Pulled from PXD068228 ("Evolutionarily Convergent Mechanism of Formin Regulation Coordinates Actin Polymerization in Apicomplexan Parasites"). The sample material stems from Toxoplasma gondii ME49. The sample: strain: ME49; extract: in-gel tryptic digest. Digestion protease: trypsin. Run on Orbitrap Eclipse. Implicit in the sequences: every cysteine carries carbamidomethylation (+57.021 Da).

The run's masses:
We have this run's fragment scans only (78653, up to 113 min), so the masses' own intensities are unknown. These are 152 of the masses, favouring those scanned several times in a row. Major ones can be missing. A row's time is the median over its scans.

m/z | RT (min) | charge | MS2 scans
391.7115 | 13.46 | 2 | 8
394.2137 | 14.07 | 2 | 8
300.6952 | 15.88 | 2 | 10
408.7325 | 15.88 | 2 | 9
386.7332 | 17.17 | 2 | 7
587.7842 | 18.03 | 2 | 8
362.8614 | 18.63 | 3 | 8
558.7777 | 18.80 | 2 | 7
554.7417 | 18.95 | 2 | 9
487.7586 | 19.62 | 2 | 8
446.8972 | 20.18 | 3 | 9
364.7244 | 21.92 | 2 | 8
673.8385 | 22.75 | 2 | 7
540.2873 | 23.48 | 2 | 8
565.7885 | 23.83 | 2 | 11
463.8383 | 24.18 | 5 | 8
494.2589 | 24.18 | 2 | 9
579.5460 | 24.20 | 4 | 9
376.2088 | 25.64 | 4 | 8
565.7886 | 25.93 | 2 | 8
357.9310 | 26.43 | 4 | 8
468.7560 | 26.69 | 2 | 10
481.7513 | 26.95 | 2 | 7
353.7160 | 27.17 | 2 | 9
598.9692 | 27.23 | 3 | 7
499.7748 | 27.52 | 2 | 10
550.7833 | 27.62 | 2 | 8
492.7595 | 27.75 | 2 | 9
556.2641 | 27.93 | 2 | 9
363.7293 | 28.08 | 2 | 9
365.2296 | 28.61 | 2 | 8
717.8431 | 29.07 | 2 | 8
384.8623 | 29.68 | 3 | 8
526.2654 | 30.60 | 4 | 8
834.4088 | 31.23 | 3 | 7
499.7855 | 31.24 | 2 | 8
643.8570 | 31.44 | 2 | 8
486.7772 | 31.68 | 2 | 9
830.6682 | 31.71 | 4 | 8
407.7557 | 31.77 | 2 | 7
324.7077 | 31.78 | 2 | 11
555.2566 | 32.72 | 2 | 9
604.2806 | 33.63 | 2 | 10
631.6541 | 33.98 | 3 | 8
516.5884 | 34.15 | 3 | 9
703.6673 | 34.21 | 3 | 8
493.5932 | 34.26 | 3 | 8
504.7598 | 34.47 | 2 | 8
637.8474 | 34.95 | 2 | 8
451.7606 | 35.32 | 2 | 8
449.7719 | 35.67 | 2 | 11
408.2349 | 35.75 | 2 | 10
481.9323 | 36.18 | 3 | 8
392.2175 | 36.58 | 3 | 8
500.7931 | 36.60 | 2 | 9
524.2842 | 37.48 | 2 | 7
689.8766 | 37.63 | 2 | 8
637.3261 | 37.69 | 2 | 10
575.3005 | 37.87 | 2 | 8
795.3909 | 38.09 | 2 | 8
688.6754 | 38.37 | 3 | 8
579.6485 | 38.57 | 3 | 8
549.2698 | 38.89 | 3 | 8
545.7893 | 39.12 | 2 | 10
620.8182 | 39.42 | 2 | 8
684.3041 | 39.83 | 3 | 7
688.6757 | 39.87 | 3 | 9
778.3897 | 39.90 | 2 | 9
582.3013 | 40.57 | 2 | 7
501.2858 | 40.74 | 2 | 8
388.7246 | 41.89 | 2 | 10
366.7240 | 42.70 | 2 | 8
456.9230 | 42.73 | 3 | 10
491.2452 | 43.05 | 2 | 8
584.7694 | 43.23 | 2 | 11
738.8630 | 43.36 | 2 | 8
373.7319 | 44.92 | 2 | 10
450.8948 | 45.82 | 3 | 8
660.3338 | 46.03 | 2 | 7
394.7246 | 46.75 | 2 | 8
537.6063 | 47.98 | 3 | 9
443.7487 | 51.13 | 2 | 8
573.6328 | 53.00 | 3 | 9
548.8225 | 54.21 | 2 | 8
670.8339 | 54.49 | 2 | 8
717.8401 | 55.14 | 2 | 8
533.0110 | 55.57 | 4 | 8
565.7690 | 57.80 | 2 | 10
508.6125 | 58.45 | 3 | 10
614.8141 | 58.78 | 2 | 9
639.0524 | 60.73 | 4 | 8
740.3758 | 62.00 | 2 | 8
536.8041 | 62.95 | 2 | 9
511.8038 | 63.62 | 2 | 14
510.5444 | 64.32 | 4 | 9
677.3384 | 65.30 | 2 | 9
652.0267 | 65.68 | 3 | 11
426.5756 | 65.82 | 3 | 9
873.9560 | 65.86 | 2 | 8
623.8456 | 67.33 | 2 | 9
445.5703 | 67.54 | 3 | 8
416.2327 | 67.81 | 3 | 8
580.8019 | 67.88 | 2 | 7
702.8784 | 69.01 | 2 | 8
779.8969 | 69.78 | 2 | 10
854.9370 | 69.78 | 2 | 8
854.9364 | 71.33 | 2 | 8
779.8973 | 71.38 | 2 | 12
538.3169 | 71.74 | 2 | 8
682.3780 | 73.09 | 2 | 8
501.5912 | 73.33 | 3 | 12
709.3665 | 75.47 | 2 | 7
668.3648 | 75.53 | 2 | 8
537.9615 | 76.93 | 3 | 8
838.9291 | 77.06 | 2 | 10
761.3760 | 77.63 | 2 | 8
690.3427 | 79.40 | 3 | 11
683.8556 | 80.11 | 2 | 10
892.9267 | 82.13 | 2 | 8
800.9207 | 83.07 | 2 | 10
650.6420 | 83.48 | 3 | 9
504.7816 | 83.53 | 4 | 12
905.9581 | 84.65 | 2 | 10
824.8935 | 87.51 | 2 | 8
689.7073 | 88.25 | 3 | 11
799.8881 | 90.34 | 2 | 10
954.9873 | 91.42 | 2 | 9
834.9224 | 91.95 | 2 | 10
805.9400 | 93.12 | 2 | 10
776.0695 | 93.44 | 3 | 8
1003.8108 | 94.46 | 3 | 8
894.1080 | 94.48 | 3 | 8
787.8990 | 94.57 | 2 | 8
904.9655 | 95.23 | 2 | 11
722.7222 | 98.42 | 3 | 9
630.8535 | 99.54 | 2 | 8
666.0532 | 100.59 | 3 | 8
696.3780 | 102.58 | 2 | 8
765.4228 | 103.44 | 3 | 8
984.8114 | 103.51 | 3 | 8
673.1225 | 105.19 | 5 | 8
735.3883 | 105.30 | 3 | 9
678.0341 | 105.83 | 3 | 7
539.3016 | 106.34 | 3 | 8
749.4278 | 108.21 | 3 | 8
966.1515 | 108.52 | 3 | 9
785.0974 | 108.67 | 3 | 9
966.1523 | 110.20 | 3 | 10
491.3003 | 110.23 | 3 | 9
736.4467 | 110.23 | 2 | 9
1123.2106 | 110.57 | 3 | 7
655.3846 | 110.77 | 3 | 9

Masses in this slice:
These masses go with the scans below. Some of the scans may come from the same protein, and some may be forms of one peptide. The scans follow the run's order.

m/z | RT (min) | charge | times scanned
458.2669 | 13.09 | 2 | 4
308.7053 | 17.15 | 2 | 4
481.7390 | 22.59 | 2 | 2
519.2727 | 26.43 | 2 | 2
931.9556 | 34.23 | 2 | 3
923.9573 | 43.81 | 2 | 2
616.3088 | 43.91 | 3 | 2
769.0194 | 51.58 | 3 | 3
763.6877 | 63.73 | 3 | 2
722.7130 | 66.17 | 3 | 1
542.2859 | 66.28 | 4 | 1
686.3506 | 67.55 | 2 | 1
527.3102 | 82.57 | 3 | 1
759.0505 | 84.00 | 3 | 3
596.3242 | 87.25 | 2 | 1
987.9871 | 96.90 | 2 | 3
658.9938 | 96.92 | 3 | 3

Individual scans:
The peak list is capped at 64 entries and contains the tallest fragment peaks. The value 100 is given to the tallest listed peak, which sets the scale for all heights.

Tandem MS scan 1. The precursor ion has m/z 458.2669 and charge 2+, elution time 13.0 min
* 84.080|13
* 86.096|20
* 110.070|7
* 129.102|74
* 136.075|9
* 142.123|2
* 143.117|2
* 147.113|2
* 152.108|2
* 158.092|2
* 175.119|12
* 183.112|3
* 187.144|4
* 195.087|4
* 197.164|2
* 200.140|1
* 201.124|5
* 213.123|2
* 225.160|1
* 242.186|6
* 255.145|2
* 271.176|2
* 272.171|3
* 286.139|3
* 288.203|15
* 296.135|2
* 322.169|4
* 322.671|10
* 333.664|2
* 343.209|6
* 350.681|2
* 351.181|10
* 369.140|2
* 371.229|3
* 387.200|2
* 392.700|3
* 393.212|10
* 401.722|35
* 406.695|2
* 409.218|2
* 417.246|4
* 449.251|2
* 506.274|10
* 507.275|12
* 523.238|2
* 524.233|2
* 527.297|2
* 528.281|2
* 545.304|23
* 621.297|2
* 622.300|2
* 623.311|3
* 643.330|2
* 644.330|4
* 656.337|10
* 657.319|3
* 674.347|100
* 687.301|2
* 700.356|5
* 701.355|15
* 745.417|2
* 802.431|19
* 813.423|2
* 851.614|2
Peptide: LKEQEIR, probability 99%
Protein: Vacuolar ATP synthase subunit d, putative (TGME49_259010, A0A125YPI1)
Peak annotations:
* 84.080|13 imm K-NH3
* 86.096|20 imm L/I
* 110.070|7 ?
* 129.102|74 ?
* 136.075|9 ?
* 142.123|2 ?
* 143.117|2 ?
* 147.113|2 ?
* 152.108|2 ?
* 158.092|2 y1-NH3
* 175.119|12 y1
* 183.112|3 ?
* 187.144|4 ?
* 195.087|4 ?
* 197.164|2 ?
* 200.140|1 ?
* 201.124|5 ?
* 213.123|2 ?
* 225.160|1 b2-NH3
* 242.186|6 b2
* 255.145|2 ?
* 271.176|2 y2-NH3
* 272.171|3 ?
* 286.139|3 ?
* 288.203|15 y2
* 296.135|2 ?
* 322.169|4 ?
* 322.671|10 ?
* 333.664|2 ?
* 343.209|6 ?
* 350.681|2 ?
* 351.181|10 ?
* 369.140|2 ?
* 371.229|3 b3
* 387.200|2 ?
* 392.700|3 ?
* 393.212|10 y6-NH3 2+
* 401.722|35 y6 2+
* 406.695|2 ?
* 409.218|2 ?
* 417.246|4 y3
* 449.251|2 ?
* 506.274|10 ?
* 507.275|12 ?
* 523.238|2 ?
* 524.233|2 ?
* 527.297|2 y4-H2O
* 528.281|2 y4-NH3
* 545.304|23 y4
* 621.297|2 ?
* 622.300|2 ?
* 623.311|3 ?
* 643.330|2 ?
* 644.330|4 ?
* 656.337|10 y5-H2O
* 657.319|3 y5-NH3
* 674.347|100 y5
* 687.301|2 ?
* 700.356|5 ?
* 701.355|15 ?
* 745.417|2 ?
* 802.431|19 ?
* 813.423|2 ?
* 851.614|2 ?

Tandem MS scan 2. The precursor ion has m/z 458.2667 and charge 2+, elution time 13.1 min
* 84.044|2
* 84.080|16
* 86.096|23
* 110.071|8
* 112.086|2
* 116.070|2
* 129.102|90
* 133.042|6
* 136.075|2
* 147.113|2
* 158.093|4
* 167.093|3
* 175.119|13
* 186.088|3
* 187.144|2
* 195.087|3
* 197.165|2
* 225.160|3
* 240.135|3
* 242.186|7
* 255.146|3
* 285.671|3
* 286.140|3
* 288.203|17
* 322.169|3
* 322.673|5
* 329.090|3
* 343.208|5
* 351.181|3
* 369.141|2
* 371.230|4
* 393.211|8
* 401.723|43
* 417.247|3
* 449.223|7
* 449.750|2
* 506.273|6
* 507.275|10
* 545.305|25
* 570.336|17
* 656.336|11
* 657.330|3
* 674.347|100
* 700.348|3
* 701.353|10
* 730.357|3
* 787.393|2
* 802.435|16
Same precursor as scan 1 and at about the same time. The peaks in common include scan 1's b2, b3, y1, y2, y3, y4, y5 and y6 2+.
Peptide: LKEQEIR, probability 99%
Protein: Vacuolar ATP synthase subunit d, putative (TGME49_259010, A0A125YPI1)
Peak annotations:
* 84.044|2 imm E-H2O
* 84.080|16 imm K-NH3
* 86.096|23 imm L/I
* 110.071|8 ?
* 112.086|2 imm R-NH3
* 116.070|2 ?
* 129.102|90 ?
* 133.042|6 ?
* 136.075|2 ?
* 147.113|2 ?
* 158.093|4 y1-NH3
* 167.093|3 ?
* 175.119|13 y1
* 186.088|3 ?
* 187.144|2 ?
* 195.087|3 ?
* 197.165|2 ?
* 225.160|3 b2-NH3
* 240.135|3 ?
* 242.186|7 b2
* 255.146|3 ?
* 285.671|3 ?
* 286.140|3 ?
* 288.203|17 y2
* 322.169|3 ?
* 322.673|5 ?
* 329.090|3 ?
* 343.208|5 ?
* 351.181|3 ?
* 369.141|2 ?
* 371.230|4 b3
* 393.211|8 y6-NH3 2+
* 401.723|43 y6 2+
* 417.247|3 y3
* 449.223|7 ?
* 449.750|2 parent-NH3 2+
* 506.273|6 ?
* 507.275|10 ?
* 545.305|25 y4
* 570.336|17 ?
* 656.336|11 y5-H2O
* 657.330|3 y5-NH3
* 674.347|100 y5
* 700.348|3 ?
* 701.353|10 ?
* 730.357|3 ?
* 787.393|2 ?
* 802.435|16 y6

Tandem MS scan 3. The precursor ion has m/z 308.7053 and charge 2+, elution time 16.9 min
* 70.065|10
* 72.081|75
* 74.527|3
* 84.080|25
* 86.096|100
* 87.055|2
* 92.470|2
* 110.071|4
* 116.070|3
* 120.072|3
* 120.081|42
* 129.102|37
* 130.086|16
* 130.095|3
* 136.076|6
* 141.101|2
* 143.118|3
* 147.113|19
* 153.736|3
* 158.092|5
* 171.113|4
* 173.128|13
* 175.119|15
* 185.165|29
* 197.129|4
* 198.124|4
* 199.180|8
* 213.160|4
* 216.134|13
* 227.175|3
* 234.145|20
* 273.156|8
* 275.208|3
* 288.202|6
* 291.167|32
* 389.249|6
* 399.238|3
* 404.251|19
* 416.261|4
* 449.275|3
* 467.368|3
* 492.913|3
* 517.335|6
Peptide: no confident match

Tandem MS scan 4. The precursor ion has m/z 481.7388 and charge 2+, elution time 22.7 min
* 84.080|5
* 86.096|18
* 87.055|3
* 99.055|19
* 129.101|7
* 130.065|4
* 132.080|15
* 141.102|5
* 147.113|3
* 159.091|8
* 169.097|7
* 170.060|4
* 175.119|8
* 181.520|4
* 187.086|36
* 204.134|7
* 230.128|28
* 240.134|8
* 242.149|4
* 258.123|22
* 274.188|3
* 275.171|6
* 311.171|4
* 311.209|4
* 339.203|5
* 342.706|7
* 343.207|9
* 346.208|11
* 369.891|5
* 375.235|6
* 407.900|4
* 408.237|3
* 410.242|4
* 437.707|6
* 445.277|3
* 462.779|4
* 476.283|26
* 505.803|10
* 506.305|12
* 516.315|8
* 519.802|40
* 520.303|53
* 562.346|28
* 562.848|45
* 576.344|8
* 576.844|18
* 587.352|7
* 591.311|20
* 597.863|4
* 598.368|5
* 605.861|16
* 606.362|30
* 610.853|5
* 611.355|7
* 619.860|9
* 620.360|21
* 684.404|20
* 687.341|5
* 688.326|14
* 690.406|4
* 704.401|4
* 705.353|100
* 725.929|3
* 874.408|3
Peptide: AWNDTTVR, probability 99%
Protein: Vacuolar ATP synthase subunit d, putative (TGME49_259010, A0A125YPI1)
Peak annotations:
* 84.080|5 ?
* 86.096|18 ?
* 87.055|3 imm N
* 99.055|19 ?
* 129.101|7 ?
* 130.065|4 ?
* 132.080|15 ?
* 141.102|5 ?
* 147.113|3 ?
* 159.091|8 imm W
* 169.097|7 ?
* 170.060|4 ?
* 175.119|8 y1
* 181.520|4 ?
* 187.086|36 ?
* 204.134|7 ?
* 230.128|28 a2
* 240.134|8 ?
* 242.149|4 ?
* 258.123|22 b2
* 274.188|3 y2
* 275.171|6 ?
* 311.171|4 ?
* 311.209|4 ?
* 339.203|5 ?
* 342.706|7 ?
* 343.207|9 ?
* 346.208|11 ?
* 369.891|5 ?
* 375.235|6 y3
* 407.900|4 ?
* 408.237|3 ?
* 410.242|4 ?
* 437.707|6 y7-NH3 2+
* 445.277|3 ?
* 462.779|4 ?
* 476.283|26 y4
* 505.803|10 ?
* 506.305|12 ?
* 516.315|8 ?
* 519.802|40 ?
* 520.303|53 ?
* 562.346|28 ?
* 562.848|45 ?
* 576.344|8 ?
* 576.844|18 ?
* 587.352|7 ?
* 591.311|20 y5
* 597.863|4 ?
* 598.368|5 ?
* 605.861|16 ?
* 606.362|30 ?
* 610.853|5 ?
* 611.355|7 ?
* 619.860|9 ?
* 620.360|21 ?
* 684.404|20 ?
* 687.341|5 y6-H2O
* 688.326|14 y6-NH3
* 690.406|4 ?
* 704.401|4 ?
* 705.353|100 y6
* 725.929|3 ?
* 874.408|3 y7-NH3

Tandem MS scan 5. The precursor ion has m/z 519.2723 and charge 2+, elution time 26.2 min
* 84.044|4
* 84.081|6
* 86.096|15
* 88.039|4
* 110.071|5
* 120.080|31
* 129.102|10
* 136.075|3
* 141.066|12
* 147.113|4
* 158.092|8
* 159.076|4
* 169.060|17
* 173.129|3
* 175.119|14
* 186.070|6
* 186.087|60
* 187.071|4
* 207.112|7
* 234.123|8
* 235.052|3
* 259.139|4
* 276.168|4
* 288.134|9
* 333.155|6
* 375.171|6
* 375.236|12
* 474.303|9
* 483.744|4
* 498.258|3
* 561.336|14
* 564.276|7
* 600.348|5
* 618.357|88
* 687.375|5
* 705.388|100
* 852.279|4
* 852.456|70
Peptide: ANFSGSVVTR, probability 99%
Protein: Splicing factor U2AF subunit (TGME49_234520, S8ETM1)
Peak annotations:
* 84.044|4 ?
* 84.081|6 ?
* 86.096|15 ?
* 88.039|4 ?
* 110.071|5 ?
* 120.080|31 imm F
* 129.102|10 ?
* 136.075|3 ?
* 141.066|12 ?
* 147.113|4 ?
* 158.092|8 a2
* 159.076|4 ?
* 169.060|17 b2-NH3
* 173.129|3 ?
* 175.119|14 y1
* 186.070|6 ?
* 186.087|60 b2
* 187.071|4 ?
* 207.112|7 ?
* 234.123|8 ?
* 235.052|3 ?
* 259.139|4 y2-NH3
* 276.168|4 y2
* 288.134|9 ?
* 333.155|6 b3
* 375.171|6 ?
* 375.236|12 y3
* 474.303|9 y4
* 483.744|4 ?
* 498.258|3 ?
* 561.336|14 y5
* 564.276|7 ?
* 600.348|5 y6-H2O
* 618.357|88 y6
* 687.375|5 y7-H2O
* 705.388|100 y7
* 852.279|4 ?
* 852.456|70 y8

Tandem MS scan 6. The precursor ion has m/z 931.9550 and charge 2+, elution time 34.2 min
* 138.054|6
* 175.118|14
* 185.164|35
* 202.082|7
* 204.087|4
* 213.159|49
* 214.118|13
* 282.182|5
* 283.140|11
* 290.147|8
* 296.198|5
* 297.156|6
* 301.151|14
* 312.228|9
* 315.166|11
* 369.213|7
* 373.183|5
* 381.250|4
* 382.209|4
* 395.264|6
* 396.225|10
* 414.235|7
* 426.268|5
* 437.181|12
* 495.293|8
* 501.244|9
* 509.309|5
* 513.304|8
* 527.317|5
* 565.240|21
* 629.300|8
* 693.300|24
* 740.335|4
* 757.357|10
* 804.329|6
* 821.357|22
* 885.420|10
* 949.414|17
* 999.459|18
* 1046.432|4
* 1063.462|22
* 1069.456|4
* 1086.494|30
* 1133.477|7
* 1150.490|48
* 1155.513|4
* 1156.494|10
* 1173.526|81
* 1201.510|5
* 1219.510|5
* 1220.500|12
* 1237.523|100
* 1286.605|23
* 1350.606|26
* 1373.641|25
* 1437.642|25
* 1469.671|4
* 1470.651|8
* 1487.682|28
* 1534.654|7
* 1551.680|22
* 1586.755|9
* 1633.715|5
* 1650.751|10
Peptide: LVVNSLSSNQQQQM[Oxidation]DR, probability 99%
Protein: Vacuolar ATP synthase subunit d, putative (TGME49_259010, A0A125YPI1)
Peak annotations:
* 138.054|6 ?
* 175.118|14 y1
* 185.164|35 a2
* 202.082|7 internal NS
* 204.087|4 ?
* 213.159|49 b2
* 214.118|13 internal VN
* 282.182|5 ?
* 283.140|11 internal VNS-H2O
* 290.147|8 y2
* 296.198|5 ?
* 297.156|6 internal NSL-H2O
* 301.151|14 internal VNS
* 312.228|9 b3
* 315.166|11 internal NSL
* 369.213|7 ?
* 373.183|5 y3-CH4SO
* 381.250|4 ?
* 382.209|4 ?
* 395.264|6 ?
* 396.225|10 ?
* 414.235|7 internal VNSL
* 426.268|5 b4
* 437.181|12 y3
* 495.293|8 b5-H2O
* 501.244|9 y4-CH4SO
* 509.309|5 ?
* 513.304|8 b5
* 527.317|5 ?
* 565.240|21 y4
* 629.300|8 y5-CH4SO
* 693.300|24 y5
* 740.335|4 ?
* 757.357|10 y6-CH4SO
* 804.329|6 y6-NH3
* 821.357|22 y6
* 885.420|10 y7-CH4SO
* 949.414|17 y7
* 999.459|18 y8-CH4SO
* 1046.432|4 y8-NH3
* 1063.462|22 y8
* 1069.456|4 ?
* 1086.494|30 y9-CH4SO
* 1133.477|7 y9-NH3
* 1150.490|48 y9
* 1155.513|4 ?
* 1156.494|10 ?
* 1173.526|81 y10-CH4SO
* 1201.510|5 ?
* 1219.510|5 y10-H2O
* 1220.500|12 y10-NH3
* 1237.523|100 y10
* 1286.605|23 y11-CH4SO
* 1350.606|26 y11
* 1373.641|25 y12-CH4SO
* 1437.642|25 y12
* 1469.671|4 ?
* 1470.651|8 ?
* 1487.682|28 y13-CH4SO
* 1534.654|7 y13-NH3
* 1551.680|22 y13
* 1586.755|9 y14-CH4SO
* 1633.715|5 y14-NH3
* 1650.751|10 y14

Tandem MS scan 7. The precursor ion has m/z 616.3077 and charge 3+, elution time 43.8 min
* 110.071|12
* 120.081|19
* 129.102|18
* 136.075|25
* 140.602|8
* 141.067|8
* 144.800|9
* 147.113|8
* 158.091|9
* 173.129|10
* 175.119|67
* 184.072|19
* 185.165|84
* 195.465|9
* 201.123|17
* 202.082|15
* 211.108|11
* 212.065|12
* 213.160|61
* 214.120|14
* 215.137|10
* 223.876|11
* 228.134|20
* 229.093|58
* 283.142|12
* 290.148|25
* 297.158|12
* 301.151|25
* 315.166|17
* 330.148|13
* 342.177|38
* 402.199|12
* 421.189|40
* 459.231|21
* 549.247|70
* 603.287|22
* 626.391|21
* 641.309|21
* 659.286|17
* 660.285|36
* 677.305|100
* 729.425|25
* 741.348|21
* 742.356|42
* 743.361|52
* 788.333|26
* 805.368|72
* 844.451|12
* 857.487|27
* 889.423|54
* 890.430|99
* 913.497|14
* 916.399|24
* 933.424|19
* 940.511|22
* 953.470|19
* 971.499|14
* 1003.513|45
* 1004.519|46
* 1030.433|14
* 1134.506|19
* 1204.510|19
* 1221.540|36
Relative to scan 6, this peptide measures about 15.99 Da lighter. Shared peaks include that scan's b2, y1 and y2. Moved by the same mass: scan 6's y3 to 421.189, y4 to 549.247, y5 to 677.305, y6 to 805.368, y7 to 933.424.
Peptide: LVVNSLSSNQQQQMDR, probability 99%
Protein: Vacuolar ATP synthase subunit d, putative (TGME49_259010, A0A125YPI1)
Peak annotations:
* 110.071|12 ?
* 120.081|19 ?
* 129.102|18 ?
* 136.075|25 ?
* 140.602|8 ?
* 141.067|8 ?
* 144.800|9 ?
* 147.113|8 ?
* 158.091|9 y1-NH3
* 173.129|10 internal SL-CO
* 175.119|67 y1
* 184.072|19 internal NS-H2O
* 185.165|84 a2
* 195.465|9 ?
* 201.123|17 internal SL
* 202.082|15 internal NS
* 211.108|11 ?
* 212.065|12 ?
* 213.160|61 b2
* 214.120|14 internal VN
* 215.137|10 ?
* 223.876|11 ?
* 228.134|20 ?
* 229.093|58 ?
* 283.142|12 internal VNS-H2O
* 290.148|25 y2
* 297.158|12 internal NSL-H2O
* 301.151|25 internal VNS
* 315.166|17 internal NSL
* 330.148|13 y5-H2O 2+
* 342.177|38 ?
* 402.199|12 internal NSLS
* 421.189|40 y3
* 459.231|21 ?
* 549.247|70 y4
* 603.287|22 ?
* 626.391|21 b6
* 641.309|21 ?
* 659.286|17 ?
* 660.285|36 y5-NH3
* 677.305|100 y5
* 729.425|25 ?
* 741.348|21 ?
* 742.356|42 ?
* 743.361|52 ?
* 788.333|26 y6-NH3
* 805.368|72 y6
* 844.451|12 ?
* 857.487|27 ?
* 889.423|54 ?
* 890.430|99 ?
* 913.497|14 ?
* 916.399|24 y7-NH3
* 933.424|19 y7
* 940.511|22 ?
* 953.470|19 ?
* 971.499|14 ?
* 1003.513|45 ?
* 1004.519|46 ?
* 1030.433|14 y8-NH3
* 1134.506|19 y9
* 1204.510|19 y10-NH3
* 1221.540|36 y10

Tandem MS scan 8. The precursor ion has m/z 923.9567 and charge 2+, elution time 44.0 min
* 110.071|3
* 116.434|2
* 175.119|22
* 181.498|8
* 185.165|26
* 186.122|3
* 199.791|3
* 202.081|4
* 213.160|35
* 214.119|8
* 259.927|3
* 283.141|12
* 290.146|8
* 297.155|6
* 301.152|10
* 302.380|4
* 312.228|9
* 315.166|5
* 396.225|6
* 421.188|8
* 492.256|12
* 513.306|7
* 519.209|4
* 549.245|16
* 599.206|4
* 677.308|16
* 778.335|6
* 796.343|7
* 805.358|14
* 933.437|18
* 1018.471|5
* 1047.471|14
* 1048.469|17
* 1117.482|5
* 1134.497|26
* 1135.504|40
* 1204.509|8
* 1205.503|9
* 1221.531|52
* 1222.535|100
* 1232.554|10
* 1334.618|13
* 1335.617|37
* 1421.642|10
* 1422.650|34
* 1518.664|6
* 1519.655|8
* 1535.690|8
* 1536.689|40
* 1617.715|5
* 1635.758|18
Same neutral mass as scan 7, at another charge and at about the same time. The peaks in common include scan 7's y2, y3, y4, y5, y6, y7, y9 and y10.
Peptide: LVVNSLSSNQQQQMDR, probability 99%
Protein: Vacuolar ATP synthase subunit d, putative (TGME49_259010, A0A125YPI1)
Peak annotations:
* 110.071|3 ?
* 116.434|2 ?
* 175.119|22 y1
* 181.498|8 ?
* 185.165|26 a2
* 186.122|3 ?
* 199.791|3 ?
* 202.081|4 internal NS
* 213.160|35 b2
* 214.119|8 internal VN
* 259.927|3 ?
* 283.141|12 internal VNS-H2O
* 290.146|8 y2
* 297.155|6 internal NSL-H2O
* 301.152|10 internal VNS
* 302.380|4 ?
* 312.228|9 b3
* 315.166|5 internal NSL
* 396.225|6 ?
* 421.188|8 y3
* 492.256|12 ?
* 513.306|7 b5
* 519.209|4 ?
* 549.245|16 y4
* 599.206|4 ?
* 677.308|16 y5
* 778.335|6 ?
* 796.343|7 ?
* 805.358|14 y6
* 933.437|18 y7
* 1018.471|5 ?
* 1047.471|14 y8
* 1048.469|17 y8 M+1
* 1117.482|5 y9-NH3
* 1134.497|26 y9
* 1135.504|40 ?
* 1204.509|8 y10-NH3
* 1205.503|9 y10-NH3 M+1
* 1221.531|52 y10
* 1222.535|100 ?
* 1232.554|10 ?
* 1334.618|13 y11
* 1335.617|37 ?
* 1421.642|10 y12
* 1422.650|34 ?
* 1518.664|6 y13-NH3
* 1519.655|8 y13-NH3 M+1
* 1535.690|8 y13
* 1536.689|40 ?
* 1617.715|5 y14-NH3
* 1635.758|18 ?

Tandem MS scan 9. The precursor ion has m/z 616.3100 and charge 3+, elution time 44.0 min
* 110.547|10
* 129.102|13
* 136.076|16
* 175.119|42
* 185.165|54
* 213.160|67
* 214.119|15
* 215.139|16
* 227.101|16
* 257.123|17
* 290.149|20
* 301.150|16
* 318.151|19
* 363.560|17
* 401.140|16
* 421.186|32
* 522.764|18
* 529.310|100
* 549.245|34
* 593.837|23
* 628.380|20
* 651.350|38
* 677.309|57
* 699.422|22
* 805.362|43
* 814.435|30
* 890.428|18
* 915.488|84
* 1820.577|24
Same precursor as scan 7 and at about the same time. Recurring here: scan 7's b2, y1, y2, y3, y4, y5 and y6.
Peptide: LVVNSLSSNQQQQMDR, probability 90%
Protein: Vacuolar ATP synthase subunit d, putative (TGME49_259010, A0A125YPI1)
Peak annotations:
* 110.547|10 ?
* 129.102|13 ?
* 136.076|16 ?
* 175.119|42 y1
* 185.165|54 a2
* 213.160|67 b2
* 214.119|15 ?
* 215.139|16 ?
* 227.101|16 ?
* 257.123|17 ?
* 290.149|20 y2
* 301.150|16 internal VNS
* 318.151|19 ?
* 363.560|17 ?
* 401.140|16 ?
* 421.186|32 y3
* 522.764|18 ?
* 529.310|100 ?
* 549.245|34 y4
* 593.837|23 ?
* 628.380|20 ?
* 651.350|38 ?
* 677.309|57 y5
* 699.422|22 ?
* 805.362|43 y6
* 814.435|30 ?
* 890.428|18 ?
* 915.488|84 ?
* 1820.577|24 ?

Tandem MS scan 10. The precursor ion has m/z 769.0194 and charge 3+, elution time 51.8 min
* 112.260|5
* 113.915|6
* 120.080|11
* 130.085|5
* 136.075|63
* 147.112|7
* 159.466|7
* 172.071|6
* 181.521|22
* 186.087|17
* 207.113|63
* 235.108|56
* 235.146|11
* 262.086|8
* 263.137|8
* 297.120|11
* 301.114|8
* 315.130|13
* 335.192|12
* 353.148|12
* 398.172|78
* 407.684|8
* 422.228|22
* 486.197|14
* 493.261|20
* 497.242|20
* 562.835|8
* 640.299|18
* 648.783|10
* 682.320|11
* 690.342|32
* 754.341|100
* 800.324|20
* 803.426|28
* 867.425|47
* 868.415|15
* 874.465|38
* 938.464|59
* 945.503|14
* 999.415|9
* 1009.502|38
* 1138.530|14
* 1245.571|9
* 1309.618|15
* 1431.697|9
Peptide: SFYVGQEGQGNEAAINM[Oxidation]ASTSK, probability 99%
Protein: Vacuolar ATP synthase subunit d, putative (TGME49_259010, A0A125YPI1)
Peak annotations:
* 112.260|5 ?
* 113.915|6 ?
* 120.080|11 imm F
* 130.085|5 y1-NH3
* 136.075|63 imm Y
* 147.112|7 y1
* 159.466|7 ?
* 172.071|6 internal GN
* 181.521|22 ?
* 186.087|17 internal GQ
* 207.113|63 a2
* 235.108|56 b2
* 235.146|11 internal YV-CO
* 262.086|8 internal NM[Oxidation]
* 263.137|8 internal YV
* 297.120|11 internal GQE-H2O
* 301.114|8 internal GNE
* 315.130|13 internal GQE
* 335.192|12 y3
* 353.148|12 ?
* 398.172|78 b3
* 407.684|8 ?
* 422.228|22 y4
* 486.197|14 ?
* 493.261|20 y5
* 497.242|20 b4
* 562.835|8 ?
* 640.299|18 y6
* 648.783|10 ?
* 682.320|11 b6
* 690.342|32 y7-CH4SO
* 754.341|100 y7
* 800.324|20 ?
* 803.426|28 y8-CH4SO
* 867.425|47 y8
* 868.415|15 ?
* 874.465|38 y9-CH4SO
* 938.464|59 y9
* 945.503|14 y10-CH4SO
* 999.415|9 ?
* 1009.502|38 y10
* 1138.530|14 ?
* 1245.571|9 ?
* 1309.618|15 y13
* 1431.697|9 ?

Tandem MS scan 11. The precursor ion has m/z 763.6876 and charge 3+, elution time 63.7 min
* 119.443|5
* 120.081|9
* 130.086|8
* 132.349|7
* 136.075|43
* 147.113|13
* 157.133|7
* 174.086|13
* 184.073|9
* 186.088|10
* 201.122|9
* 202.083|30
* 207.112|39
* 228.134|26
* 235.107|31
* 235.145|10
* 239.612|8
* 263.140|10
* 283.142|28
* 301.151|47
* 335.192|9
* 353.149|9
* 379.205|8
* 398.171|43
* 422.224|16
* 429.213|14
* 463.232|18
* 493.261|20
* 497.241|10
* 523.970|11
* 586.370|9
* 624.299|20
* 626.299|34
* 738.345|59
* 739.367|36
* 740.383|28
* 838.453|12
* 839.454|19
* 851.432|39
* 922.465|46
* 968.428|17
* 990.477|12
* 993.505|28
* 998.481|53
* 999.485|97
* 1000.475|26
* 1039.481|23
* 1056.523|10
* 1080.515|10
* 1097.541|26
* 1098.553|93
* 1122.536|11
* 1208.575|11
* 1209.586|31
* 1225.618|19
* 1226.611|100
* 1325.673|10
Compared with scan 10, the neutral mass is about 16.00 Da lighter. The peaks in common include that scan's b2, b3, b4, y1, y3, y4 and y5. Moved by the same mass: scan 10's y6 to 624.299, y7 to 738.345, y8 to 851.432, y9 to 922.465, y10 to 993.505.
Peptide: SFYVGQEGQGNEAAINMASTSK, probability 99%
Protein: Vacuolar ATP synthase subunit d, putative (TGME49_259010, A0A125YPI1)
Peak annotations:
* 119.443|5 ?
* 120.081|9 imm F
* 130.086|8 y1-NH3
* 132.349|7 ?
* 136.075|43 imm Y
* 147.113|13 y1
* 157.133|7 ?
* 174.086|13 ?
* 184.073|9 ?
* 186.088|10 ?
* 201.122|9 ?
* 202.083|30 ?
* 207.112|39 a2
* 228.134|26 ?
* 235.107|31 b2
* 235.145|10 ?
* 239.612|8 ?
* 263.140|10 ?
* 283.142|28 ?
* 301.151|47 ?
* 335.192|9 y3
* 353.149|9 ?
* 379.205|8 ?
* 398.171|43 b3
* 422.224|16 y4
* 429.213|14 ?
* 463.232|18 ?
* 493.261|20 y5
* 497.241|10 b4
* 523.970|11 ?
* 586.370|9 ?
* 624.299|20 y6
* 626.299|34 ?
* 738.345|59 y7
* 739.367|36 ?
* 740.383|28 ?
* 838.453|12 ?
* 839.454|19 ?
* 851.432|39 y8
* 922.465|46 y9
* 968.428|17 ?
* 990.477|12 ?
* 993.505|28 y10
* 998.481|53 ?
* 999.485|97 ?
* 1000.475|26 ?
* 1039.481|23 ?
* 1056.523|10 ?
* 1080.515|10 ?
* 1097.541|26 ?
* 1098.553|93 ?
* 1122.536|11 y11
* 1208.575|11 ?
* 1209.586|31 ?
* 1225.618|19 ?
* 1226.611|100 ?
* 1325.673|10 ?
Probable second peptide in the scan: NSVQVCVLYCGVK, charge 2, m/z 763.38; its peaks: 202.083 [b2] | 301.151 [b3] | 463.232 [y4] | 626.299 [y5] | 838.453 [y7] | 998.481 [y8] | 1097.541 [y9]

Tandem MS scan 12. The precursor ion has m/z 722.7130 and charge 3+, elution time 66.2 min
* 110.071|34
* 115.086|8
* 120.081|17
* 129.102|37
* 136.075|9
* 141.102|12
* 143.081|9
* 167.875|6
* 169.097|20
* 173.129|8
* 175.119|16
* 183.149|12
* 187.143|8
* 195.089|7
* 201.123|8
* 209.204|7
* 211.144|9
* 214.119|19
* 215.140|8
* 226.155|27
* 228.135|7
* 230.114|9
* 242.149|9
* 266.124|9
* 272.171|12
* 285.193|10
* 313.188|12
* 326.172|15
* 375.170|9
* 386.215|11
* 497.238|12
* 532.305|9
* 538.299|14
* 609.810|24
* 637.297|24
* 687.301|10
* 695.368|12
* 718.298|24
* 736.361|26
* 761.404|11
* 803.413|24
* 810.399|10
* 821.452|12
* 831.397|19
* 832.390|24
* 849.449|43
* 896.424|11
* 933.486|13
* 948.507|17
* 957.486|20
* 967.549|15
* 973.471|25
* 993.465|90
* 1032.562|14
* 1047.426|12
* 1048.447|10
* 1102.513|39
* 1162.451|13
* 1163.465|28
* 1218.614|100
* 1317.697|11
Peptide: HGALEEVLVPKPNEDLSYR, probability 99%
Protein: Splicing factor U2AF subunit (TGME49_234520, S8ETM1)
Peak annotations:
* 110.071|34 imm H
* 115.086|8 ?
* 120.081|17 ?
* 129.102|37 ?
* 136.075|9 imm Y
* 141.102|12 ?
* 143.081|9 ?
* 167.875|6 ?
* 169.097|20 ?
* 173.129|8 internal LS-CO
* 175.119|16 y1
* 183.149|12 ?
* 187.143|8 ?
* 195.089|7 b2
* 201.123|8 internal LS
* 209.204|7 ?
* 211.144|9 ?
* 214.119|19 ?
* 215.140|8 ?
* 226.155|27 internal PK
* 228.135|7 ?
* 230.114|9 ?
* 242.149|9 internal GAL
* 266.124|9 b3
* 272.171|12 ?
* 285.193|10 ?
* 313.188|12 ?
* 326.172|15 ?
* 375.170|9 ?
* 386.215|11 ?
* 497.238|12 y8 2+
* 532.305|9 ?
* 538.299|14 y4
* 609.810|24 y10 2+
* 637.297|24 b6
* 687.301|10 ?
* 695.368|12 ?
* 718.298|24 ?
* 736.361|26 b7
* 761.404|11 ?
* 803.413|24 ?
* 810.399|10 ?
* 821.452|12 a8
* 831.397|19 ?
* 832.390|24 ?
* 849.449|43 b8
* 896.424|11 y7
* 933.486|13 ?
* 948.507|17 b9
* 957.486|20 ?
* 967.549|15 ?
* 973.471|25 ?
* 993.465|90 y8
* 1032.562|14 ?
* 1047.426|12 ?
* 1048.447|10 ?
* 1102.513|39 ?
* 1162.451|13 ?
* 1163.465|28 ?
* 1218.614|100 y10
* 1317.697|11 y11

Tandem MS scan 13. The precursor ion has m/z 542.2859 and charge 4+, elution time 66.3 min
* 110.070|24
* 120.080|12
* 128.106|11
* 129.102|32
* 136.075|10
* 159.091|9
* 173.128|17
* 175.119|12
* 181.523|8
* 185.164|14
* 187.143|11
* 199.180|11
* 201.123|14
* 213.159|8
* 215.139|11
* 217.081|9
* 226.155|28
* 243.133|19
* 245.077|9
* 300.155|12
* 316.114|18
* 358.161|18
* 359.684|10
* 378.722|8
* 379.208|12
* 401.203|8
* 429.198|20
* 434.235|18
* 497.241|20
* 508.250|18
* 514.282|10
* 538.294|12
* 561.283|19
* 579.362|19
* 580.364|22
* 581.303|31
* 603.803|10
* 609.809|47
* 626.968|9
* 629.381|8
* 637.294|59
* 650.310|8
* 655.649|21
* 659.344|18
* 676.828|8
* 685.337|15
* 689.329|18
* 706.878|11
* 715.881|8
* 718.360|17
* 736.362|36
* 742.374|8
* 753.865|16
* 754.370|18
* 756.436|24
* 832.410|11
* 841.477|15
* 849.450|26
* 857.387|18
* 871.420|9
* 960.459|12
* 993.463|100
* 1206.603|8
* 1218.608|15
The same neutral mass as scan 12, at another charge and at about the same time. The peaks in common include scan 12's b6, b7, b8, y1, y4, y8, y10 and y10 2+.
Peptide: HGALEEVLVPKPNEDLSYR, probability 99%
Protein: Splicing factor U2AF subunit (TGME49_234520, S8ETM1)
Peak annotations:
* 110.070|24 imm H
* 120.080|12 ?
* 128.106|11 ?
* 129.102|32 ?
* 136.075|10 imm Y
* 159.091|9 ?
* 173.128|17 internal LS-CO
* 175.119|12 y1
* 181.523|8 ?
* 185.164|14 internal VL-CO
* 187.143|11 ?
* 199.180|11 ?
* 201.123|14 internal LS
* 213.159|8 internal VL
* 215.139|11 internal LE-CO
* 217.081|9 internal ED-CO
* 226.155|28 internal PK
* 243.133|19 internal LE
* 245.077|9 internal ED
* 300.155|12 ?
* 316.114|18 ?
* 358.161|18 internal EEV
* 359.684|10 ?
* 378.722|8 ?
* 379.208|12 b4
* 401.203|8 ?
* 429.198|20 ?
* 434.235|18 ?
* 497.241|20 ?
* 508.250|18 b5
* 514.282|10 b10-H2O 2+
* 538.294|12 y4
* 561.283|19 y9 2+
* 579.362|19 ?
* 580.364|22 ?
* 581.303|31 b16 3+
* 603.803|10 ?
* 609.809|47 y10 2+
* 626.968|9 ?
* 629.381|8 ?
* 637.294|59 b6
* 650.310|8 ?
* 655.649|21 ?
* 659.344|18 y11 2+
* 676.828|8 ?
* 685.337|15 ?
* 689.329|18 ?
* 706.878|11 y12-H2O 2+
* 715.881|8 y12 2+
* 718.360|17 ?
* 736.362|36 b7
* 742.374|8 ?
* 753.865|16 ?
* 754.370|18 ?
* 756.436|24 ?
* 832.410|11 ?
* 841.477|15 ?
* 849.450|26 b8
* 857.387|18 ?
* 871.420|9 ?
* 960.459|12 ?
* 993.463|100 y8
* 1206.603|8 ?
* 1218.608|15 y10

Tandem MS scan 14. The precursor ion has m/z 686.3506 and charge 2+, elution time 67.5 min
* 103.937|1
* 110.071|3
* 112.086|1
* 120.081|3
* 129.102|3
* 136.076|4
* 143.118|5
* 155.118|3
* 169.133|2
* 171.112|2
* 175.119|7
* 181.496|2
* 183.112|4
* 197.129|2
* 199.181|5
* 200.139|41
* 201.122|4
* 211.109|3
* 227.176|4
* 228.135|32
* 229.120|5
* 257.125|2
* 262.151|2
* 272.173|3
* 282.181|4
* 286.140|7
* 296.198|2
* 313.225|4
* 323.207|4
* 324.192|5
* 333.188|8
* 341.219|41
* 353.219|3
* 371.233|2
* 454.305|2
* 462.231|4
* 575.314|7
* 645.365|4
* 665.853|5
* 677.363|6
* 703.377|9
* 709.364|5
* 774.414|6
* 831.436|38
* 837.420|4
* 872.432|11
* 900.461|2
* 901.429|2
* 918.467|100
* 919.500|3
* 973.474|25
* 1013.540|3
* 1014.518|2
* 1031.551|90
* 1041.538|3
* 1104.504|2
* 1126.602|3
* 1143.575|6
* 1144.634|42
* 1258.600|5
Peptide: LDGITYNGYSLR, probability 90%
Protein: Splicing factor U2AF subunit (TGME49_234520, S8ETM1)
Peak annotations:
* 103.937|1 ?
* 110.071|3 ?
* 112.086|1 imm R-NH3
* 120.081|3 ?
* 129.102|3 ?
* 136.076|4 imm Y
* 143.118|5 ?
* 155.118|3 ?
* 169.133|2 ?
* 171.112|2 ?
* 175.119|7 y1
* 181.496|2 ?
* 183.112|4 ?
* 197.129|2 ?
* 199.181|5 ?
* 200.139|41 ?
* 201.122|4 a2
* 211.109|3 b2-H2O
* 227.176|4 ?
* 228.135|32 ?
* 229.120|5 b2
* 257.125|2 ?
* 262.151|2 ?
* 272.173|3 ?
* 282.181|4 ?
* 286.140|7 b3
* 296.198|2 ?
* 313.225|4 ?
* 323.207|4 ?
* 324.192|5 ?
* 333.188|8 ?
* 341.219|41 ?
* 353.219|3 ?
* 371.233|2 ?
* 454.305|2 ?
* 462.231|4 ?
* 575.314|7 ?
* 645.365|4 ?
* 665.853|5 ?
* 677.363|6 ?
* 703.377|9 ?
* 709.364|5 y6
* 774.414|6 ?
* 831.436|38 ?
* 837.420|4 ?
* 872.432|11 y7
* 900.461|2 ?
* 901.429|2 ?
* 918.467|100 ?
* 919.500|3 ?
* 973.474|25 y8
* 1013.540|3 ?
* 1014.518|2 ?
* 1031.551|90 ?
* 1041.538|3 ?
* 1104.504|2 ?
* 1126.602|3 ?
* 1143.575|6 y10
* 1144.634|42 ?
* 1258.600|5 y11

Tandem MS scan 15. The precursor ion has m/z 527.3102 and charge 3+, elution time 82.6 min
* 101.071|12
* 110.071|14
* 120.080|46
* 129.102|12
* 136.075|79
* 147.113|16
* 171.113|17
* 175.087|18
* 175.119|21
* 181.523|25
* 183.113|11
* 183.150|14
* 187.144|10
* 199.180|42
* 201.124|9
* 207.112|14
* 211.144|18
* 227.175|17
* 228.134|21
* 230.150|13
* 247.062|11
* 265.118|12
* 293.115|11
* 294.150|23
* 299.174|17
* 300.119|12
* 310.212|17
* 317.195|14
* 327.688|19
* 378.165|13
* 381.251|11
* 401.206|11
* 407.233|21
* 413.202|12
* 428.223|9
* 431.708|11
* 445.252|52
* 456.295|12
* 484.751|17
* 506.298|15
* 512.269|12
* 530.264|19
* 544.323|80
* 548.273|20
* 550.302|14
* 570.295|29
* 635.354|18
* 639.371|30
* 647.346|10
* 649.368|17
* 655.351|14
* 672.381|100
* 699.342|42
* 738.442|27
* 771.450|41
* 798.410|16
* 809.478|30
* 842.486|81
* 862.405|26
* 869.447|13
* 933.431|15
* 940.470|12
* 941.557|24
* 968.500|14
Peptide: LLSDPLVAVQVQAAR, probability 99%
Protein: Splicing factor U2AF subunit (TGME49_234520, S8ETM1)
Peak annotations:
* 101.071|12 imm Q
* 110.071|14 ?
* 120.080|46 ?
* 129.102|12 ?
* 136.075|79 ?
* 147.113|16 ?
* 171.113|17 internal VA
* 175.087|18 ?
* 175.119|21 y1
* 181.523|25 ?
* 183.113|11 internal LS-H2O
* 183.150|14 internal PL-CO
* 187.144|10 ?
* 199.180|42 a2
* 201.124|9 internal LS
* 207.112|14 ?
* 211.144|18 internal PL
* 227.175|17 b2
* 228.134|21 internal VQ
* 230.150|13 ?
* 247.062|11 ?
* 265.118|12 ?
* 293.115|11 ?
* 294.150|23 ?
* 299.174|17 internal AVQ
* 300.119|12 internal SDP
* 310.212|17 internal PLV
* 317.195|14 y3
* 327.688|19 ?
* 378.165|13 ?
* 381.251|11 internal PLVA
* 401.206|11 ?
* 407.233|21 ?
* 413.202|12 internal LSDP
* 428.223|9 y4-NH3
* 431.708|11 ?
* 445.252|52 y4
* 456.295|12 ?
* 484.751|17 ?
* 506.298|15 ?
* 512.269|12 ?
* 530.264|19 ?
* 544.323|80 y5
* 548.273|20 ?
* 550.302|14 ?
* 570.295|29 ?
* 635.354|18 ?
* 639.371|30 b6
* 647.346|10 ?
* 649.368|17 ?
* 655.351|14 y6-NH3
* 672.381|100 y6
* 699.342|42 ?
* 738.442|27 b7
* 771.450|41 y7
* 798.410|16 ?
* 809.478|30 b8
* 842.486|81 y8
* 862.405|26 ?
* 869.447|13 ?
* 933.431|15 ?
* 940.470|12 ?
* 941.557|24 y9
* 968.500|14 ?
Probable second peptide in the scan: FTEVAVAYEYLM[Oxidation]K, charge 3, m/z 527.26; its peaks: 147.113 [y1] | 294.150 [y2] | 378.165 [b3] | 407.233 [y3] | 548.273 [b5] | 570.295 [y4] | 647.346 [b6] | 699.342 [y5] | 862.405 [y6]

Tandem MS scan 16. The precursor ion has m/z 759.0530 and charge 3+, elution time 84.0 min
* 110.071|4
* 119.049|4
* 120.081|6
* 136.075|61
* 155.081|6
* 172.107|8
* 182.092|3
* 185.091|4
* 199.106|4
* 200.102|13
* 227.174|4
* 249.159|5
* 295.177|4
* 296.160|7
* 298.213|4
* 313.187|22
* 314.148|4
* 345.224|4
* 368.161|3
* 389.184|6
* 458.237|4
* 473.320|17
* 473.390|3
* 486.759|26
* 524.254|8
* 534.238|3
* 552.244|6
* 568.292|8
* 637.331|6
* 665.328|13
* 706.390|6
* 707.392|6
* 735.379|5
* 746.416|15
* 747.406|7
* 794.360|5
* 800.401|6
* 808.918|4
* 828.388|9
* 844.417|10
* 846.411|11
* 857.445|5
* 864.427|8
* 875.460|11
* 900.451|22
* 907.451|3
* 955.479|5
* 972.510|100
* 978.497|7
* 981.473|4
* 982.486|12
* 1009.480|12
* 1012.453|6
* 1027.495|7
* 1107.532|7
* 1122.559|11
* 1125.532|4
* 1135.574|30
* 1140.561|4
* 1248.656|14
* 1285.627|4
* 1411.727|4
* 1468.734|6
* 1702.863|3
Peptide: QALYPSFGYLYPEGTDGLRK, probability 99%
Protein: Vacuolar ATP synthase subunit d, putative (TGME49_259010, A0A125YPI1)
Peak annotations:
* 110.071|4 ?
* 119.049|4 ?
* 120.081|6 imm F
* 136.075|61 imm Y
* 155.081|6 ?
* 172.107|8 a2
* 182.092|3 b2-H2O
* 185.091|4 internal PS
* 199.106|4 ?
* 200.102|13 b2
* 227.174|4 ?
* 249.159|5 ?
* 295.177|4 b3-H2O
* 296.160|7 b3-NH3
* 298.213|4 ?
* 313.187|22 b3
* 314.148|4 ?
* 345.224|4 ?
* 368.161|3 internal FGY
* 389.184|6 internal PSFG
* 458.237|4 b4-H2O
* 473.320|17 y4
* 473.390|3 ?
* 486.759|26 y9 2+
* 524.254|8 ?
* 534.238|3 ?
* 552.244|6 internal PSFGY
* 568.292|8 y10 2+
* 637.331|6 ?
* 665.328|13 internal PSFGYL
* 706.390|6 ?
* 707.392|6 ?
* 735.379|5 ?
* 746.416|15 y7
* 747.406|7 ?
* 794.360|5 ?
* 800.401|6 ?
* 808.918|4 ?
* 828.388|9 ?
* 844.417|10 ?
* 846.411|11 b8-H2O
* 857.445|5 y8-H2O
* 864.427|8 b8
* 875.460|11 y8
* 900.451|22 y16 2+
* 907.451|3 ?
* 955.479|5 y9-NH3
* 972.510|100 y9
* 978.497|7 ?
* 981.473|4 ?
* 982.486|12 ?
* 1009.480|12 b9-H2O
* 1012.453|6 ?
* 1027.495|7 b9
* 1107.532|7 ?
* 1122.559|11 b10-H2O
* 1125.532|4 ?
* 1135.574|30 y10
* 1140.561|4 b10
* 1248.656|14 y11
* 1285.627|4 b11-H2O
* 1411.727|4 y12
* 1468.734|6 y13
* 1702.863|3 y15

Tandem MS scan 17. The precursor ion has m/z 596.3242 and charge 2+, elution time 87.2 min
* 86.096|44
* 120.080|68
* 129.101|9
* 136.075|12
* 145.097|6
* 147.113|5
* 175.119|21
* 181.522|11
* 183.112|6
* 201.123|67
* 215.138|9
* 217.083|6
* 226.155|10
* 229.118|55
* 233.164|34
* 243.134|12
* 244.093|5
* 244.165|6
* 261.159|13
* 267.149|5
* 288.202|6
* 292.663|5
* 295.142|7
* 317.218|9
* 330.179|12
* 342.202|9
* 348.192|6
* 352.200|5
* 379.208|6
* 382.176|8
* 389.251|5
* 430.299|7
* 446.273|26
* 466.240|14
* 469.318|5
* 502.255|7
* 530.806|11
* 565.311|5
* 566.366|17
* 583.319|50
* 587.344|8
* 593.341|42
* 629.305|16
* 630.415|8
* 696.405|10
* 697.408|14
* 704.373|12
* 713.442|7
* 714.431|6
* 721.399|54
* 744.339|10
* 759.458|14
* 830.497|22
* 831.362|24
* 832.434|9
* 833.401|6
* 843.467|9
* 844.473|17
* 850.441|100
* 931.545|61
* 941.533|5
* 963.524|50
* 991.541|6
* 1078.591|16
Peptide: DLLEQFGTLR, probability 99%
Protein: Splicing factor U2AF subunit (TGME49_234520, S8ETM1)
Peak annotations:
* 86.096|44 imm L/I
* 120.080|68 imm F
* 129.101|9 ?
* 136.075|12 ?
* 145.097|6 ?
* 147.113|5 ?
* 175.119|21 y1
* 181.522|11 ?
* 183.112|6 ?
* 201.123|67 a2
* 215.138|9 internal TL
* 217.083|6 ?
* 226.155|10 ?
* 229.118|55 b2
* 233.164|34 ?
* 243.134|12 internal LE
* 244.093|5 ?
* 244.165|6 ?
* 261.159|13 ?
* 267.149|5 ?
* 288.202|6 y2
* 292.663|5 ?
* 295.142|7 ?
* 317.218|9 ?
* 330.179|12 ?
* 342.202|9 b3
* 348.192|6 ?
* 352.200|5 y6-H2O 2+
* 379.208|6 ?
* 382.176|8 ?
* 389.251|5 y3
* 430.299|7 ?
* 446.273|26 y4
* 466.240|14 ?
* 469.318|5 ?
* 502.255|7 ?
* 530.806|11 ?
* 565.311|5 ?
* 566.366|17 ?
* 583.319|50 ?
* 587.344|8 ?
* 593.341|42 y5
* 629.305|16 ?
* 630.415|8 ?
* 696.405|10 ?
* 697.408|14 ?
* 704.373|12 y6-NH3
* 713.442|7 ?
* 714.431|6 ?
* 721.399|54 y6
* 744.339|10 ?
* 759.458|14 ?
* 830.497|22 ?
* 831.362|24 ?
* 832.434|9 y7-H2O
* 833.401|6 ?
* 843.467|9 ?
* 844.473|17 ?
* 850.441|100 y7
* 931.545|61 ?
* 941.533|5 ?
* 963.524|50 y8
* 991.541|6 ?
* 1078.591|16 ?
Probable second peptide in the scan: ISFFLPPVDR, charge 2, m/z 595.83; its peaks: 348.192 [b3] | 583.319 [y5] | 696.405 [y6] | 843.467 [y7]

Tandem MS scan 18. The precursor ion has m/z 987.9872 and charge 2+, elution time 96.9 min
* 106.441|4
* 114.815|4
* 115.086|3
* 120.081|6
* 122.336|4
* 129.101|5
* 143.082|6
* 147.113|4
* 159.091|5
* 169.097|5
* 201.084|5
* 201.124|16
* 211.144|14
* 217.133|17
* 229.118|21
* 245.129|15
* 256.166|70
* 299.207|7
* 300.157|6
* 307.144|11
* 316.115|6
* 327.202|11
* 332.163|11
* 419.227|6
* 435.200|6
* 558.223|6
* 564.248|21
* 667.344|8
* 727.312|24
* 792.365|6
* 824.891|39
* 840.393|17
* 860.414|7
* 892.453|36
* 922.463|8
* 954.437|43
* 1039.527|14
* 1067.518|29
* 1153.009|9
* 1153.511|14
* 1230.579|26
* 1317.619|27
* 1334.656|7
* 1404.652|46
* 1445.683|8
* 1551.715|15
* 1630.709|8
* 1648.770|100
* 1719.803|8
Peptide: AALAPFSSYLNLYEQCK, probability 99%
Protein: Vacuolar ATP synthase subunit d, putative (TGME49_259010, A0A125YPI1)
Peak annotations:
* 106.441|4 ?
* 114.815|4 ?
* 115.086|3 a2
* 120.081|6 imm F
* 122.336|4 ?
* 129.101|5 y1-H2O
* 143.082|6 b2
* 147.113|4 y1
* 159.091|5 ?
* 169.097|5 internal AP
* 201.084|5 ?
* 201.124|16 ?
* 211.144|14 ?
* 217.133|17 internal PF-CO
* 229.118|21 ?
* 245.129|15 internal PF
* 256.166|70 b3
* 299.207|7 a4
* 300.157|6 ?
* 307.144|11 y2
* 316.115|6 ?
* 327.202|11 b4
* 332.163|11 internal PFS
* 419.227|6 ?
* 435.200|6 y3
* 558.223|6 ?
* 564.248|21 y4
* 667.344|8 ?
* 727.312|24 y5
* 792.365|6 ?
* 824.891|39 y13 2+
* 840.393|17 y6
* 860.414|7 y14 2+
* 892.453|36 ?
* 922.463|8 ?
* 954.437|43 y7
* 1039.527|14 ?
* 1067.518|29 y8
* 1153.009|9 ?
* 1153.511|14 ?
* 1230.579|26 y9
* 1317.619|27 y10
* 1334.656|7 ?
* 1404.652|46 y11
* 1445.683|8 ?
* 1551.715|15 y12
* 1630.709|8 ?
* 1648.770|100 y13
* 1719.803|8 y14

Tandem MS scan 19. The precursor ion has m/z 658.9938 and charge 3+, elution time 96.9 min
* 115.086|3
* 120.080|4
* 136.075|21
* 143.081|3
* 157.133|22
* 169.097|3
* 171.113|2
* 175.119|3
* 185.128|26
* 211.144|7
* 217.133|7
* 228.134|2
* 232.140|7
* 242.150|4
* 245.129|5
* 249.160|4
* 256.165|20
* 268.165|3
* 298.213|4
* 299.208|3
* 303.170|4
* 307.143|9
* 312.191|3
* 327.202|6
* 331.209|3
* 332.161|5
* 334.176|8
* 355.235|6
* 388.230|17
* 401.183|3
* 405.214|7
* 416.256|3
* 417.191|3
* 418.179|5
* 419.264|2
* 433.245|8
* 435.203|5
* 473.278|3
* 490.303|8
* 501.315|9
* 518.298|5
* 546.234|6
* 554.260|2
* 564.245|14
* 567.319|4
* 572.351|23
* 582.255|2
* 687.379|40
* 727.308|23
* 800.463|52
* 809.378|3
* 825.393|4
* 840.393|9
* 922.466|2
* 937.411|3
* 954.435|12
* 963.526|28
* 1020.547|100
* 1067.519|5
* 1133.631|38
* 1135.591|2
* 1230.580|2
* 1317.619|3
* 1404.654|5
Same neutral mass as scan 18, at another charge and at about the same time. Shared peaks include that scan's y4, y5, y6, y7, y8, y9, y10 and y11.
Peptide: AALAPFSSYLNLYEQCK, probability 99%
Protein: Vacuolar ATP synthase subunit d, putative (TGME49_259010, A0A125YPI1)
Peak annotations:
* 115.086|3 a2
* 120.080|4 imm F
* 136.075|21 imm Y
* 143.081|3 b2
* 157.133|22 ?
* 169.097|3 ?
* 171.113|2 ?
* 175.119|3 ?
* 185.128|26 ?
* 211.144|7 ?
* 217.133|7 ?
* 228.134|2 ?
* 232.140|7 ?
* 242.150|4 ?
* 245.129|5 ?
* 249.160|4 ?
* 256.165|20 b3
* 268.165|3 ?
* 298.213|4 ?
* 299.208|3 a4
* 303.170|4 ?
* 307.143|9 y2
* 312.191|3 ?
* 327.202|6 b4
* 331.209|3 ?
* 332.161|5 internal PFS
* 334.176|8 ?
* 355.235|6 ?
* 388.230|17 ?
* 401.183|3 ?
* 405.214|7 ?
* 416.256|3 ?
* 417.191|3 y3-H2O
* 418.179|5 y3-NH3
* 419.264|2 ?
* 433.245|8 ?
* 435.203|5 y3
* 473.278|3 ?
* 490.303|8 ?
* 501.315|9 ?
* 518.298|5 ?
* 546.234|6 y4-H2O
* 554.260|2 ?
* 564.245|14 y4
* 567.319|4 ?
* 572.351|23 ?
* 582.255|2 internal PFSSY
* 687.379|40 ?
* 727.308|23 y5
* 800.463|52 ?
* 809.378|3 ?
* 825.393|4 ?
* 840.393|9 y6
* 922.466|2 ?
* 937.411|3 y7-NH3
* 954.435|12 y7
* 963.526|28 ?
* 1020.547|100 ?
* 1067.519|5 y8
* 1133.631|38 ?
* 1135.591|2 ?
* 1230.580|2 y9
* 1317.619|3 y10
* 1404.654|5 y11
Probable second peptide in the scan: ALLGYLDALGVGR, charge 2, m/z 659.38; its peaks: 175.119 [y1] | 185.128 [b2] | 232.140 [y2] | 298.213 [b3] | 331.209 [y3] | 355.235 [b4] | 388.230 [y4] | 501.315 [y5] | 518.298 [b5] | 572.351 [y6] | 687.379 [y7] | 800.463 [y8] | 963.526 [y9] | 1020.547 [y10] | 1133.631 [y11]

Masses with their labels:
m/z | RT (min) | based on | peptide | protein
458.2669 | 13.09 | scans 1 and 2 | LKEQEIR | Vacuolar ATP synthase subunit d, putative (A0A125YPI1)
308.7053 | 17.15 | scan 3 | not assigned | -
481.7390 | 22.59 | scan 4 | AWNDTTVR | Vacuolar ATP synthase subunit d, putative (A0A125YPI1)
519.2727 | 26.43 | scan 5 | ANFSGSVVTR | Splicing factor U2AF subunit (S8ETM1)
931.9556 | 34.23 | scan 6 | LVVNSLSSNQQQQM[Oxidation]DR | Vacuolar ATP synthase subunit d, putative (A0A125YPI1)
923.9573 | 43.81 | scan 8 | LVVNSLSSNQQQQMDR | Vacuolar ATP synthase subunit d, putative (A0A125YPI1)
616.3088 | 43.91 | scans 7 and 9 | LVVNSLSSNQQQQMDR | Vacuolar ATP synthase subunit d, putative (A0A125YPI1)
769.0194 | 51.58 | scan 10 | SFYVGQEGQGNEAAINM[Oxidation]ASTSK | Vacuolar ATP synthase subunit d, putative (A0A125YPI1)
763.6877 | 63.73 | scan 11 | SFYVGQEGQGNEAAINMASTSK | Vacuolar ATP synthase subunit d, putative (A0A125YPI1)
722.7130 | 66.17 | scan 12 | HGALEEVLVPKPNEDLSYR | Splicing factor U2AF subunit (S8ETM1)
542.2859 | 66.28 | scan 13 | HGALEEVLVPKPNEDLSYR | Splicing factor U2AF subunit (S8ETM1)
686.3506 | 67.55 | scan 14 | LDGITYNGYSLR | Splicing factor U2AF subunit (S8ETM1)
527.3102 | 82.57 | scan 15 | LLSDPLVAVQVQAAR | Splicing factor U2AF subunit (S8ETM1)
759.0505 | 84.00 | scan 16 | QALYPSFGYLYPEGTDGLRK | Vacuolar ATP synthase subunit d, putative (A0A125YPI1)
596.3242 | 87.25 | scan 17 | DLLEQFGTLR | Splicing factor U2AF subunit (S8ETM1)
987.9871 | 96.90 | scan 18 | AALAPFSSYLNLYEQCK | Vacuolar ATP synthase subunit d, putative (A0A125YPI1)
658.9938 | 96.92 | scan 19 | AALAPFSSYLNLYEQCK | Vacuolar ATP synthase subunit d, putative (A0A125YPI1)

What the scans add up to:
- Scans 1, 2, 4, 6, 7, 8, 9, 10, 11, 16, 18 and 19: 6 peptides of Vacuolar ATP synthase subunit d, putative (TGME49_259010, A0A125YPI1). These scans cover residues 244-326 and 361-367 of its 396 residues.
- Scans 5, 12, 13, 14, 15 and 17: 5 peptides of Splicing factor U2AF subunit (TGME49_234520, S8ETM1). These scans cover residues 265-276, 342-351, 400-409, 428-442 and 483-501 of its 553 residues.